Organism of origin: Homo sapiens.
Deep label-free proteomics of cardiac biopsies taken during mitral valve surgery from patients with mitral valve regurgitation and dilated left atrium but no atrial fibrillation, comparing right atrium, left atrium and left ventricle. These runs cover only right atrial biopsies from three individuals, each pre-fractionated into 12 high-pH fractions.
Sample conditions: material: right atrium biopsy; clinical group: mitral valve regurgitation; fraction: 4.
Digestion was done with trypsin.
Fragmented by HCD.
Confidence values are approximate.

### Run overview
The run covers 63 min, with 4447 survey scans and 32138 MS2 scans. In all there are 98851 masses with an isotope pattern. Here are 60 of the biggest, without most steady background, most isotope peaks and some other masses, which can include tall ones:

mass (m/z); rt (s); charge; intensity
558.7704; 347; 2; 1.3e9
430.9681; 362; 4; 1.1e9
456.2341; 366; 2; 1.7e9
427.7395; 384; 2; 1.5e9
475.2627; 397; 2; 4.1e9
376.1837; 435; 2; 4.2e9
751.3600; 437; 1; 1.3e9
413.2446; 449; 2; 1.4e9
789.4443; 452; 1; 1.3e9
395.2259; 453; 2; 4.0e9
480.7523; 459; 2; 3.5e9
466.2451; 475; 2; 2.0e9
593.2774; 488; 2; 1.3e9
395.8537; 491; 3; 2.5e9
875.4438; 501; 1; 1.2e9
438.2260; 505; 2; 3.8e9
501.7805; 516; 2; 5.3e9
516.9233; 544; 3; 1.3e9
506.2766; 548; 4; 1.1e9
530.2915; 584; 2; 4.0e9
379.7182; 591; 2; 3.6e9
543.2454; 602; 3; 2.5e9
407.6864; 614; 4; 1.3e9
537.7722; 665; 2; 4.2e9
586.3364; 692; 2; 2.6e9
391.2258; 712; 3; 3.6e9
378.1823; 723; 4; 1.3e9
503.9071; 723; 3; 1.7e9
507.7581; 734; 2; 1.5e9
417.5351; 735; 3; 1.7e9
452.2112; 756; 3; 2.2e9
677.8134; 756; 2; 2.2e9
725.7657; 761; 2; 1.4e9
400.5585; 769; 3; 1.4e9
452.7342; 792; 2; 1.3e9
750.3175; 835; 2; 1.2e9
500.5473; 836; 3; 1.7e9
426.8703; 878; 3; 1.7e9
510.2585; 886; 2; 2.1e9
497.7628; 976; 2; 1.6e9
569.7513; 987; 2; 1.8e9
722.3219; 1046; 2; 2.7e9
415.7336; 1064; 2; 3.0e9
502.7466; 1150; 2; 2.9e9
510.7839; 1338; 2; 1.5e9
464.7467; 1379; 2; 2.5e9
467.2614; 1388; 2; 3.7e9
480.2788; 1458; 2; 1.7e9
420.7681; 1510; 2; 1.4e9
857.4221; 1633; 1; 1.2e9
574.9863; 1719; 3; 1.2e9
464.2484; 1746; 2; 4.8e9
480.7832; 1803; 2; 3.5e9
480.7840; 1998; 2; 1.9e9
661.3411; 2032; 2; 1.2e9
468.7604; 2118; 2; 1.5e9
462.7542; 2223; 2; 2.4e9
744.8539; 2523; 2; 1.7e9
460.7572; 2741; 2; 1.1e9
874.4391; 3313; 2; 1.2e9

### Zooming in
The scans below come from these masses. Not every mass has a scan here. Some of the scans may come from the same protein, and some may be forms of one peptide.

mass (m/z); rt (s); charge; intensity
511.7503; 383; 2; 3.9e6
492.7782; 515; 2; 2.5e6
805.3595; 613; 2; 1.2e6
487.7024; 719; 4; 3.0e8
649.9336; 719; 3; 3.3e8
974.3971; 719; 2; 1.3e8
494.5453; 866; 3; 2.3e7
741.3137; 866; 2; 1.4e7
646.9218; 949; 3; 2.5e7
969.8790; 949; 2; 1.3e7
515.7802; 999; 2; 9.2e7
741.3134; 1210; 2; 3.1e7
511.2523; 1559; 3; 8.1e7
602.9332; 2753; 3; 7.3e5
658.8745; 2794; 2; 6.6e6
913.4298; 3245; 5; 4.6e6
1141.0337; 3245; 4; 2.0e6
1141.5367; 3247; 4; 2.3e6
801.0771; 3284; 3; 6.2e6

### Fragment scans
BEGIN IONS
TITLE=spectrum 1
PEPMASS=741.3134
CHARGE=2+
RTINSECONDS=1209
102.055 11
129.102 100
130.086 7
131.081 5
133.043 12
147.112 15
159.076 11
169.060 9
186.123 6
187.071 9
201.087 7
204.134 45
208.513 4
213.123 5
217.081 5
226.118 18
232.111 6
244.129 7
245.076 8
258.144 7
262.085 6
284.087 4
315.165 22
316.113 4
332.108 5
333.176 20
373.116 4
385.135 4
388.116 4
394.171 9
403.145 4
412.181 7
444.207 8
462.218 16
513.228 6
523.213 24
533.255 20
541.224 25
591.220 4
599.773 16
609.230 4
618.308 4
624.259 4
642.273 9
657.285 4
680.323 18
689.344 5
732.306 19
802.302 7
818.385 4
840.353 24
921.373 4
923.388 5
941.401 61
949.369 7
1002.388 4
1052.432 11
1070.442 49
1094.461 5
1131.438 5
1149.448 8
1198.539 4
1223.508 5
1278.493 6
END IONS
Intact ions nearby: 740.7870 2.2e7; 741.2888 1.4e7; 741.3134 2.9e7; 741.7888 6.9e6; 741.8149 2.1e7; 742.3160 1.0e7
Peptide: AD[-18.0106]DKETC[+57.0215]FAEEGK
Conf.: moderate
Could also be: ADD[-18.0106]KETC[+57.0215]FAEEGK (very low)
Source protein: Albumin (ALB, P02768)
Ions assigned (first sequence):
129.102,y1-H2O
941.401,y8
1070.442,y9
204.134,y2
541.224,b5
840.353,y7
523.213,b5-H2O
315.165,y3-H2O
333.176,y3
533.255,y5
732.306,precursor-H2O²⁺
680.323,y6
462.218,y4
599.773,y10²⁺
147.112,y1
133.043,C(cam) immonium
1052.432,y9-H2O
159.076,EG-CO internal
102.055,E immonium
394.171,b4-H2O
187.071,EG internal
642.273,b6
169.060,b2
1149.448,b10
444.207,y4-H2O
258.144,KE internal
244.129,DK internal
130.086,y1-NH3
201.087,AE internal
949.369,b8
412.181,b4
802.302,b7
186.123,y2-H2O
1278.493,b11
513.228,a5
262.085,TC[+57.0215] internal
923.388,y8-H2O
1131.438,b10-H2O
624.259,b6-H2O
657.285,y11²⁺
1198.539,y10
316.113,EEG internal
284.087,b3
921.373,a8
1002.388,b9-H2O

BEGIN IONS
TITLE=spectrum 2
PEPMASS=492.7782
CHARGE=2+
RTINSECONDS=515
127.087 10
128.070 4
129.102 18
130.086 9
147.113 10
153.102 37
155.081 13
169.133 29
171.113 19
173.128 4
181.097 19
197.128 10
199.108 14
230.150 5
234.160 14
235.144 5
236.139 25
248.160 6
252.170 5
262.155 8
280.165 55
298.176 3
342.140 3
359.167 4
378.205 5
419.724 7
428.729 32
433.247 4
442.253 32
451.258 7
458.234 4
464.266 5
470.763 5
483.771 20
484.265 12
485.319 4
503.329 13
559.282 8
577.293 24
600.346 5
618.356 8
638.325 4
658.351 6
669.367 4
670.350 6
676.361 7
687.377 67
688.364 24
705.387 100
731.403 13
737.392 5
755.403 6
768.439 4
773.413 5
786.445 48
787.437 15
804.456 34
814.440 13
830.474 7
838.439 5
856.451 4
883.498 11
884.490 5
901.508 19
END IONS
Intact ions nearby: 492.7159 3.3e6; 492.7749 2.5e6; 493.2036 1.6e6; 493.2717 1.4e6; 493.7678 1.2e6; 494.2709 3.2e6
Peptide: TPVSD[-18.0106]RVTK
Conf.: moderate
Could also be: TPVS[-18.0106]DRVTK (very low)
Source protein: Albumin (ALB, P02768)
Ions assigned (first sequence):
687.377,y6
280.165,b3-H2O
786.445,y7
442.253,y8²⁺
169.133,PV-CO internal
483.771,precursor-H2O²⁺
171.113,a2
181.097,b2-H2O
129.102,y1-H2O
199.108,b2
503.329,y4
484.265,precursor-NH3²⁺
883.498,y8
197.128,PV internal
147.113,y1
130.086,y1-NH3
419.724,b8²⁺
248.160,y2
670.350,y6-NH3
600.346,y5
838.439,b8
737.392,b7
230.150,y2-H2O
252.170,y4²⁺
485.319,y4-H2O
669.367,y6-H2O
638.325,b6
433.247,y8-H2O²⁺
768.439,y7-H2O
298.176,b3

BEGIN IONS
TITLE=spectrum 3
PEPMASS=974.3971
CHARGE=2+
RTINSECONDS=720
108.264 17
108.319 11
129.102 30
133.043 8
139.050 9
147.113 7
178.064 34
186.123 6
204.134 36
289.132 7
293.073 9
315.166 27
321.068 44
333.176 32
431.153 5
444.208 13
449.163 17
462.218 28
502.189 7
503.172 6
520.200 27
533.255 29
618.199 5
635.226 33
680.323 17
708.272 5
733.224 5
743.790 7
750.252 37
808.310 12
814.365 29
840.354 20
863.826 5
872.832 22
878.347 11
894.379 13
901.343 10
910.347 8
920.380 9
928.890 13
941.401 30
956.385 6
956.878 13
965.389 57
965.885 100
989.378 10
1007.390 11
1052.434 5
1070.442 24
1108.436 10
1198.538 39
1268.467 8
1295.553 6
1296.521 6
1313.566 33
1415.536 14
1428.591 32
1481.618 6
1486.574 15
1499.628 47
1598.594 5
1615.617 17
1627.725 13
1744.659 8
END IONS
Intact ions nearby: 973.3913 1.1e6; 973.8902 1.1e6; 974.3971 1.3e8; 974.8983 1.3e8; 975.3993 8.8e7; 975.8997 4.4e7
Peptide: C[+57.0215]C[+57.0215]KADDKETC[+57.0215]FAEEGK
Conf.: very high
Source protein: Albumin (ALB, P02768)
Ions assigned:
965.885,precursor-NH3²⁺
965.389,precursor-H2O²⁺
1499.628,y13
321.068,b2
1198.538,y10
750.252,b6
204.134,y2
1313.566,y11
635.226,b5
333.176,y3
1428.591,y12
129.102,y1-H2O
941.401,y8
814.365,y14²⁺
533.255,y5
462.218,y4
315.166,y3-H2O
520.200,b4
1070.442,y9
872.832,b14²⁺
840.354,y7
680.323,y6
449.163,b3
1615.617,b13
1486.574,b12
1415.536,b11
444.208,y4-H2O
894.379,y15²⁺
1627.725,y14
808.310,b13²⁺
878.347,b7
1007.390,b8
989.378,b8-H2O
901.343,b15²⁺
1108.436,b9
293.073,a2
1268.467,b10
1744.659,b14
133.043,a1
502.189,b4-H2O
743.790,b12²⁺
289.132,C[+57.0215]K internal
147.113,y1
1481.618,y13-H2O
1295.553,y11-H2O
503.172,b4-NH3
186.123,y2-H2O
863.826,b14-H2O²⁺
431.153,b3-H2O
618.199,b5-NH3
1052.434,y9-H2O
708.272,b11²⁺
1598.594,b13-NH3
733.224,b6-NH3

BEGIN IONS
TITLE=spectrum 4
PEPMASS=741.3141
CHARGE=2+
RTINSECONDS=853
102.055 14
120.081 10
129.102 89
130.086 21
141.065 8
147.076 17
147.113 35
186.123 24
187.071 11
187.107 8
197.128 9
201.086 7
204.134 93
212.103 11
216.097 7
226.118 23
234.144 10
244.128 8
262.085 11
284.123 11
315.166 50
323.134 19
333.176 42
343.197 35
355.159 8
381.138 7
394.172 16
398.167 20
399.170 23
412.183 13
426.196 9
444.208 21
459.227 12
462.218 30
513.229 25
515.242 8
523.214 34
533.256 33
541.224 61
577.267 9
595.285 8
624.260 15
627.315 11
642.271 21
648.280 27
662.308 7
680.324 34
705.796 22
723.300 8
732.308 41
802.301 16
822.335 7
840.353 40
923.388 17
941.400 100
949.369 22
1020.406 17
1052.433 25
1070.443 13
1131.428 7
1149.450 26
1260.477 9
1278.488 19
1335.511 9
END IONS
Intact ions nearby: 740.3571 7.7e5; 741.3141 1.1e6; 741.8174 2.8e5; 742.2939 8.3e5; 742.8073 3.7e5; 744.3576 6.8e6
Relative to scan 3, the neutral mass is about 466.17 Da lighter. The peaks in common include scan 3's y2, y3, y4, y5, y6, y7, y8 and y9. Moved by the same mass: scan 3's b7 to 412.183 (b4 here), b8 to 541.224 (b5 here), b9 to 642.271 (b6 here), b10 to 802.301 (b7 here), b11 to 949.369 (b8 here).
Peptide: ADD[-18.0106]KETC[+57.0215]FAEEGK
Conf.: high
Source protein: Albumin (ALB, P02768)
Ions assigned:
941.400,y8
204.134,y2
129.102,y1-H2O
541.224,b5
315.166,y3-H2O
333.176,y3
732.308,precursor-H2O²⁺
840.353,y7
147.113,y1
680.324,y6
523.214,b5-H2O
533.256,y5
462.218,y4
648.280,y11²⁺
1149.450,b10
513.229,a5
1052.433,y9-H2O
186.123,y2-H2O
226.118,D[-18.0106]K internal
705.796,y12²⁺
949.369,b8
130.086,y1-NH3
444.208,y4-H2O
642.271,b6
1278.488,b11
1020.406,b9
923.388,y8-H2O
802.301,b7
394.172,b4-H2O
624.260,b6-H2O
102.055,E immonium
1070.443,y9
412.183,b4
262.085,TC[+57.0215] internal
187.071,b2
120.081,F immonium
1335.511,b12
1260.477,b11-H2O
515.242,y5-H2O
187.107,y2-NH3
355.159,D[-18.0106]KE internal
1131.428,b10-H2O
201.086,AE internal
822.335,y7-H2O
662.308,y6-H2O

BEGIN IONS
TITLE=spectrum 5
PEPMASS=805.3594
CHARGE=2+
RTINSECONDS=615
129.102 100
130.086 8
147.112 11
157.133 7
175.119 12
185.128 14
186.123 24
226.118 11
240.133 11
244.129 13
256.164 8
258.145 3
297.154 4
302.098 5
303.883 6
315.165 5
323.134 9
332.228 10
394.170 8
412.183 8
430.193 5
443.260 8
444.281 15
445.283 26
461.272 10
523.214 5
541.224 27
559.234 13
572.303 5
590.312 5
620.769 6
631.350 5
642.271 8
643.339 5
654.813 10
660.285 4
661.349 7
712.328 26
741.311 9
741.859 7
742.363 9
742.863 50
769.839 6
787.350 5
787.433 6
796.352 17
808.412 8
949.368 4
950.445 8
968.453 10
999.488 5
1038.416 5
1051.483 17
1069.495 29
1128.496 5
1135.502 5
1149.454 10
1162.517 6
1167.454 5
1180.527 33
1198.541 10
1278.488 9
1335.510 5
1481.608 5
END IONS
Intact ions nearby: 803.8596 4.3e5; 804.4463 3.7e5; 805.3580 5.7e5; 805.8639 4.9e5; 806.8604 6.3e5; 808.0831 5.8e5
Peptide: unknown

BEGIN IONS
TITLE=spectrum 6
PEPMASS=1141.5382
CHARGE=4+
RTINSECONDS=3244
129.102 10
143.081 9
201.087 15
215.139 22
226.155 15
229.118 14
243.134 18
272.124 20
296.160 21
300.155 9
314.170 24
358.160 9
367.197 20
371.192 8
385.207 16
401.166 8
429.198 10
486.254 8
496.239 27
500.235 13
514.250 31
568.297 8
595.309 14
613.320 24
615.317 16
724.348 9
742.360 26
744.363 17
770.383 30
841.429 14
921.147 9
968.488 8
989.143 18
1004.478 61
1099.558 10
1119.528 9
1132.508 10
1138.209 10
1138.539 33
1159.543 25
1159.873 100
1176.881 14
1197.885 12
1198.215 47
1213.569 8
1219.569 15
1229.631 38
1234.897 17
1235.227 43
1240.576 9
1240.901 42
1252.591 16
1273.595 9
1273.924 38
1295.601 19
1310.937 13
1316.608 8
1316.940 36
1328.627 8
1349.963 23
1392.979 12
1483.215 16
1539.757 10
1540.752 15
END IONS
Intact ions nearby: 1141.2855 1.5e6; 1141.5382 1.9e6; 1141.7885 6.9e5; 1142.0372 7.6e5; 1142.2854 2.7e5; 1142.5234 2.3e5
Peptide: ELAAEVEVQDGPNEDGEM[+15.9949]FMRPGKLFDYFPKPYPNSEAAR selected as M+3
Conf.: very low
Could also be: ELAAEVEVQDGPNEDGEMFM[+15.9949]RPGKLFDYFPKPYPNSEAAR selected as M+3 (very low); ELAAEVEVQDGPNEDGEMFMRP[+15.9949]GKLFDYFPKPYPNSEAAR selected as M+3 (very low)
Source protein: Cytochrome c1, heme protein, mitochondrial (CYC1, P08574)
Ions assigned (first sequence):
1159.873,y30³⁺ 13C
1004.478,y9
1198.215,y31³⁺ 13C
1240.901,y32³⁺ 13C
1273.924,y33³⁺ 13C
1229.631,y11
1316.940,y34³⁺ 13C
514.250,b5
770.383,y13²⁺
496.239,b5-H2O
742.360,b7
1159.543,y30³⁺
314.170,b3
613.320,b6
215.139,a2
296.160,b3-H2O
367.197,b4-H2O
272.124,AAE internal
243.134,b2
744.363,y7
615.317,y11²⁺
385.207,b4
1540.752,y13 13C
841.429,b8
595.309,b6-H2O
1197.885,y31³⁺
1539.757,y13
429.198,AEVE internal
300.155,AEV internal
724.348,b7-H2O
358.160,EVE internal
1240.576,y32³⁺
1273.595,y33³⁺
371.192,AAEV internal
486.254,a5
1316.608,y34³⁺

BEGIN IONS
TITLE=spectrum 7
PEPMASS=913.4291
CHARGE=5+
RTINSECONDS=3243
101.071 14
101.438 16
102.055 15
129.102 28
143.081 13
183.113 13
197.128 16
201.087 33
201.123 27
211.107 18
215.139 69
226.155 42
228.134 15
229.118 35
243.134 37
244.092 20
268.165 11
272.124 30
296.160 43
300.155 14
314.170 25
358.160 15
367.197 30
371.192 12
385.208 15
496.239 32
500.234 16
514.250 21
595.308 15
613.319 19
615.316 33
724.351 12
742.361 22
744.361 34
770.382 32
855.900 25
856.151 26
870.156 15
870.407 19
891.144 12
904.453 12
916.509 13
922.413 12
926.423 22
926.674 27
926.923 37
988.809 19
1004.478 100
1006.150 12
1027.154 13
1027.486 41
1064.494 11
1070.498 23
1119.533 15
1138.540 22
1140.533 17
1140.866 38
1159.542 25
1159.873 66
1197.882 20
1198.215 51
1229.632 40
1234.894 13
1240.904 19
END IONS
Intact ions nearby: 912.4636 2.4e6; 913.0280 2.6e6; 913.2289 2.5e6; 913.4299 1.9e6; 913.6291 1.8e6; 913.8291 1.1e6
Peptide: ELAAEVEVQDGPNEDGEM[+15.9949]FMRPGKLFDYFPKPYPNSEAAR selected as M+3
Conf.: very low
Could also be: ELAAEVEVQDGPNEDGEMFM[+15.9949]RPGKLFDYFPKPYPNSEAAR selected as M+3 (very low); ELAAEVEVQDGPNEDGEMFMRP[+15.9949]GKLFDYFPKPYPNSEAAR selected as M+3 (very low)
Source protein: Cytochrome c1, heme protein, mitochondrial (CYC1, P08574)
Ions assigned (first sequence):
1004.478,y9
215.139,a2
1159.873,y30³⁺ 13C
1198.215,y31³⁺ 13C
296.160,b3-H2O
226.155,PK internal
1027.486,y26³⁺ 13C
1229.632,y11
1140.866,y29³⁺ 13C
243.134,b2
229.118,EV internal
744.361,y7
615.316,y11²⁺
201.087,AE internal
496.239,b5-H2O
770.382,y13²⁺
272.124,AAE internal
367.197,b4-H2O
201.123,EV-CO internal
314.170,b3
1159.542,y30³⁺
742.361,b7
514.250,b5
1197.882,y31³⁺
244.092,QD internal
988.809,y25³⁺
613.319,b6
211.107,EV-H2O internal
1140.533,y29³⁺
385.208,b4
595.308,b6-H2O
102.055,a1
358.160,EVE internal
228.134,VQ internal
300.155,AEV internal
101.071,Q immonium
1027.154,y26³⁺
143.081,AA internal
724.351,b7-H2O
371.192,AAEV internal

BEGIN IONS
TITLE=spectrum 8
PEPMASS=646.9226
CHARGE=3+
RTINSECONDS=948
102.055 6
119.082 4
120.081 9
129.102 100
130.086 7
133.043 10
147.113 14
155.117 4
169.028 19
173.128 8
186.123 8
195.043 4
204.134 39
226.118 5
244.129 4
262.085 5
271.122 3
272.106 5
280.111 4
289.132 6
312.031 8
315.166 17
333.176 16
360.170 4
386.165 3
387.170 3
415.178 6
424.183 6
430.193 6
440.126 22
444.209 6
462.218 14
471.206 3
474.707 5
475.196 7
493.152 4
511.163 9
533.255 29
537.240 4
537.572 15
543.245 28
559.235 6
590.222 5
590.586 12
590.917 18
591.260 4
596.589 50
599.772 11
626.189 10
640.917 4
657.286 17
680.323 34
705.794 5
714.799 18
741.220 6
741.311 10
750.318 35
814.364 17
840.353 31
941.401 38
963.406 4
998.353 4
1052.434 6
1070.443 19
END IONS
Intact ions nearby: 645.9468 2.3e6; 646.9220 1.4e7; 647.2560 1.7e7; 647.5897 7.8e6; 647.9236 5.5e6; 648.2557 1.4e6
Against scan 3, this peptide measures about 9.03 Da lighter. The peaks in common include that scan's y3, y4, y5, y6, y7, y8, y9 and y14²⁺. Moved by the same mass: scan 3's b2 to 312.031, b3 to 440.126, b4 to 511.163, b5 to 626.189, b6 to 741.220.
Peptide: C[+47.9847]C[+57.0215]KADDKETC[+57.0215]FAEEGK
Conf.: high
Source protein: Albumin (ALB, P02768)
Ions assigned:
129.102,y1-H2O
596.589,y15³⁺
204.134,y2
941.401,y8
750.318,y13²⁺
680.323,y6
840.353,y7
533.255,y5
543.245,y14³⁺
440.126,b3
1070.443,y9
714.799,y12²⁺
657.286,y11²⁺
315.166,y3-H2O
814.364,y14²⁺
333.176,y3
462.218,y4
147.113,y1
599.772,y10²⁺
626.189,b5
133.043,C(cam) immonium
741.311,y13-H2O²⁺
120.081,F immonium
511.163,b4
186.123,y2-H2O
312.031,b2
130.086,y1-NH3
475.196,C[+57.0215]KAD internal
444.209,y4-H2O
741.220,b6
289.132,C[+57.0215]K internal
430.193,KADD internal
102.055,E immonium
1052.434,y9-H2O
705.794,y12-H2O²⁺
262.085,TC[+57.0215] internal
244.129,DK internal
640.917,precursor-H2O³⁺
591.260,y10-NH3²⁺
998.353,b8
493.152,b4-H2O
360.170,C[+57.0215]KA internal
471.206,y8²⁺

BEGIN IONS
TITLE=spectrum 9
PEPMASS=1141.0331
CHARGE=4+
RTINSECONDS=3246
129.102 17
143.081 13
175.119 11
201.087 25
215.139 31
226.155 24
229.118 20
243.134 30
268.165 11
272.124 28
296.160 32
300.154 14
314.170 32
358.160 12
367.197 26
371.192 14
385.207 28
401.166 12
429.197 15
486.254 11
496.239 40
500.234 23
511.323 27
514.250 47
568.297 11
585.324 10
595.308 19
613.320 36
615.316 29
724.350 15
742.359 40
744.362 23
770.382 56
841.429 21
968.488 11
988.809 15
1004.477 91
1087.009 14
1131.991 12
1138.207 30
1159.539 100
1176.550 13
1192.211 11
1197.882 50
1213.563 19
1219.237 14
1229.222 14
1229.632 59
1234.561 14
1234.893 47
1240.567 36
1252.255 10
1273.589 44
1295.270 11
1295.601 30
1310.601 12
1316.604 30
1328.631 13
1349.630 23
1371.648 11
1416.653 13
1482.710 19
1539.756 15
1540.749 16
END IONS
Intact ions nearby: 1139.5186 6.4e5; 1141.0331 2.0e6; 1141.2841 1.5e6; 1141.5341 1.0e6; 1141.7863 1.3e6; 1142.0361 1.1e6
Peptide: ELAAEVEVQDGPNEDGEM[+15.9949]FMRPGKLFDYFPKPYPNSEAAR selected as M+1
Conf.: very low
Could also be: ELAAEVEVQDGPNEDGEMFM[+15.9949]RPGKLFDYFPKPYPNSEAAR selected as M+1 (very low); ELAAEVEVQDGPNEDGEMFMRP[+15.9949]GKLFDYFPKPYPNSEAAR selected as M+1 (very low)
Source protein: Cytochrome c1, heme protein, mitochondrial (CYC1, P08574)
Ions assigned (first sequence):
1159.539,y30³⁺
1004.477,y9
1229.632,y11
770.382,y13²⁺
1197.882,y31³⁺
514.250,b5
1273.589,y33³⁺
496.239,b5-H2O
742.359,b7
1240.567,y32³⁺
613.320,b6
296.160,b3-H2O
314.170,b3
215.139,a2
1316.604,y34³⁺
243.134,b2
615.316,y11²⁺
272.124,AAE internal
385.207,b4
367.197,b4-H2O
201.087,AE internal
226.155,PK internal
744.362,y7
1349.630,y35³⁺
841.429,b8
229.118,EV internal
1482.710,y25²⁺
595.308,b6-H2O
1540.749,y13 13C
1539.756,y13
988.809,y25³⁺
429.197,AEVE internal
724.350,b7-H2O
371.192,AAEV internal
300.154,AEV internal
143.081,AA internal
358.160,EVE internal
486.254,a5
175.119,y1
585.324,a6

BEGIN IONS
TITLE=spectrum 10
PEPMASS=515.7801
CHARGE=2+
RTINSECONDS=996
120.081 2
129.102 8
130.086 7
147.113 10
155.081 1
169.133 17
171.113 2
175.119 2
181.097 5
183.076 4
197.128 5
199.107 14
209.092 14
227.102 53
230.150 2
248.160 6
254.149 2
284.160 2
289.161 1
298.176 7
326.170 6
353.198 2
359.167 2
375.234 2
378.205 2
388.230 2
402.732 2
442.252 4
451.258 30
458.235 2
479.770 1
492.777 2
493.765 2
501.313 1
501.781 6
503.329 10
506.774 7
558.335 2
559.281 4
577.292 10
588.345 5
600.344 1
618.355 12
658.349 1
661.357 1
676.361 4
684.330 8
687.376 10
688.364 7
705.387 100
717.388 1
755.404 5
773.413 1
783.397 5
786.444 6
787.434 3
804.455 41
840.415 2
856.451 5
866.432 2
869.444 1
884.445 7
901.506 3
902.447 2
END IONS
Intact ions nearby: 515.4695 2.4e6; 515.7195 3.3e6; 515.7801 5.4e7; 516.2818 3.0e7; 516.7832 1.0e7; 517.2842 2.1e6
Peptide: [+27.9949]-TPVSDRVTK
Conf.: moderate
Could also be: T[+27.9949]PVSDRVTK (very low)
Source protein: Albumin (ALB, P02768)
Ions assigned (first sequence):
705.387,y6
227.102,b2
804.455,y7
451.258,y8²⁺
169.133,PV-CO internal
199.107,a2
209.092,b2-H2O
618.355,y5
503.329,y4
147.113,y1
687.376,y6-H2O
129.102,y1-H2O
684.330,b6
130.086,y1-NH3
298.176,a3
884.445,b8
506.774,precursor-H2O²⁺
688.364,y6-NH3
248.160,y2
326.170,b3
786.444,y7-H2O
197.128,PV internal
755.404,a7
783.397,b7
856.451,a8
442.252,y8-H2O²⁺
901.506,y8
787.434,y7-NH3
359.167,SDR internal
866.432,b8-H2O
402.732,y7²⁺
353.198,y6²⁺
284.160,PVS internal
230.150,y2-H2O
458.235,VSDR internal
600.344,y5-H2O

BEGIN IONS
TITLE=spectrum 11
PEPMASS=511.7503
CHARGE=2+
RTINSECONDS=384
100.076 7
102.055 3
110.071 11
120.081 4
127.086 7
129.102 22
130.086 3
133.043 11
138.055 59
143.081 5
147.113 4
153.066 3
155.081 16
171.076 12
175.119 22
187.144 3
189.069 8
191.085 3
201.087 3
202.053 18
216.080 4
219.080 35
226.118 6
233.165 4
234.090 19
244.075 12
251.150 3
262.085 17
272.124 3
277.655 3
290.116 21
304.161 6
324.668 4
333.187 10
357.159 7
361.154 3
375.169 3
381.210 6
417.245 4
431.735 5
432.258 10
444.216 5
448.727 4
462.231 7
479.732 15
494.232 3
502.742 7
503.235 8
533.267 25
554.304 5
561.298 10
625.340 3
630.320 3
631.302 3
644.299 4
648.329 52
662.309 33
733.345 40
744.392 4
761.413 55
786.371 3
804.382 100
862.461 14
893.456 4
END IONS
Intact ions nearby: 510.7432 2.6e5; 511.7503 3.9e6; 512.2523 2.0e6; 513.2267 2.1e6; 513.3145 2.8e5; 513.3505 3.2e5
Peptide: C[+57.0215]TLSEKER
Conf.: very high
Source protein: Albumin (ALB, P02768)
Ions assigned:
761.413,y6
648.329,y5
175.119,y1
234.090,a2
262.085,b2
862.461,y7
244.075,b2-H2O
133.043,a1
561.298,y4
432.258,y3
503.235,precursor-NH3²⁺
502.742,precursor-H2O²⁺
357.159,b3-H2O
381.210,y6²⁺
304.161,y2
431.735,y7²⁺
324.668,y5²⁺
744.392,y6-NH3
375.169,b3
102.055,E immonium
630.320,y5-H2O
631.302,y5-NH3

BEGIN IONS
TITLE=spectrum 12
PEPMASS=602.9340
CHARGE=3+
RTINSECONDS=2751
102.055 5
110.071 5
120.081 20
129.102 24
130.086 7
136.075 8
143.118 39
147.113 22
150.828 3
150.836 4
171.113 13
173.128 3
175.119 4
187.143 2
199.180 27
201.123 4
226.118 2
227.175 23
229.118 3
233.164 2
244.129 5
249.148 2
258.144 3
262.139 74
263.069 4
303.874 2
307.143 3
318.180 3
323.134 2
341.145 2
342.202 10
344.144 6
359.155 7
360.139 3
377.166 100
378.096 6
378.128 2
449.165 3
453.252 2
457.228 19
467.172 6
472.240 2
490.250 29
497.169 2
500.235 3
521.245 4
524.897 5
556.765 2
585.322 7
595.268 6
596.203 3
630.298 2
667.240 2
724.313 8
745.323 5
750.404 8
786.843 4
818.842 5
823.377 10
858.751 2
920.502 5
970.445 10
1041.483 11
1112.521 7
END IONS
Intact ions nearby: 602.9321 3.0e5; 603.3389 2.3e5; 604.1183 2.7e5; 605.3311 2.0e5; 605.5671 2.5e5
Peptide: AVM[+15.9949]DDFAAFVEKC[+57.0215]C[+57.0215]K
Conf.: very high
Source protein: Albumin (ALB, P02768)
Ions assigned:
143.118,a2
129.102,y1-H2O
147.113,y1
120.081,F immonium
171.113,b2
1041.483,y8
823.377,y6
970.445,y7
724.313,y5
1112.521,y9
130.086,y1-NH3
378.096,M[+15.9949]DD internal
595.268,y4
467.172,y3
818.842,y13²⁺
745.323,y12²⁺
102.055,E immonium
786.843,y13-CH4SO²⁺
521.245,y8²⁺
307.143,y2
449.165,y3-H2O
318.180,AFV internal
630.298,y10²⁺
378.128,DDF internal
556.765,y9²⁺

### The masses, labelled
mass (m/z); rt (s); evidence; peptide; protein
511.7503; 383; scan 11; C[+57.0215]TLSEKER; ALB
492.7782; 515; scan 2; TPVSD[-18.0106]RVTK (site uncertain); ALB
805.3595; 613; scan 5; unassigned; -
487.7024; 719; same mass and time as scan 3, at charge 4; C[+57.0215]C[+57.0215]KADDKETC[+57.0215]FAEEGK; ALB
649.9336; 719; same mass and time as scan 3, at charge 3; C[+57.0215]C[+57.0215]KADDKETC[+57.0215]FAEEGK; ALB
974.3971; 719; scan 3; C[+57.0215]C[+57.0215]KADDKETC[+57.0215]FAEEGK; ALB
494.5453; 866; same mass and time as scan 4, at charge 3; ADD[-18.0106]KETC[+57.0215]FAEEGK; ALB
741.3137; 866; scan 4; ADD[-18.0106]KETC[+57.0215]FAEEGK; ALB
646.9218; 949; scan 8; C[+47.9847]C[+57.0215]KADDKETC[+57.0215]FAEEGK; ALB
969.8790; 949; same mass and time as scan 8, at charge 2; C[+47.9847]C[+57.0215]KADDKETC[+57.0215]FAEEGK; ALB
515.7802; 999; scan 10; [+27.9949]-TPVSDRVTK (site uncertain); ALB
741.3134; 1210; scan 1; AD[-18.0106]DKETC[+57.0215]FAEEGK (site uncertain); ALB
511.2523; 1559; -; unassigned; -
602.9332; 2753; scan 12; AVM[+15.9949]DDFAAFVEKC[+57.0215]C[+57.0215]K; ALB
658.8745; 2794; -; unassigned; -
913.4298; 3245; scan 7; ELAAEVEVQDGPNEDGEM[+15.9949]FMRPGKLFDYFPKPYPNSEAAR selected as M+3 (site uncertain); CYC1
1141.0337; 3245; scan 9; ELAAEVEVQDGPNEDGEM[+15.9949]FMRPGKLFDYFPKPYPNSEAAR selected as M+1 (site uncertain); CYC1
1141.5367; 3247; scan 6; ELAAEVEVQDGPNEDGEM[+15.9949]FMRPGKLFDYFPKPYPNSEAAR selected as M+3 (site uncertain); CYC1
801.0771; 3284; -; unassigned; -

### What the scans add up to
- Scans 1, 2, 3, 4, 8, 10, 11 and 12: 5 peptides of Albumin (ALB, P02768). These scans cover residues 491-499, 538-545 and 570-597 of its 609 residues.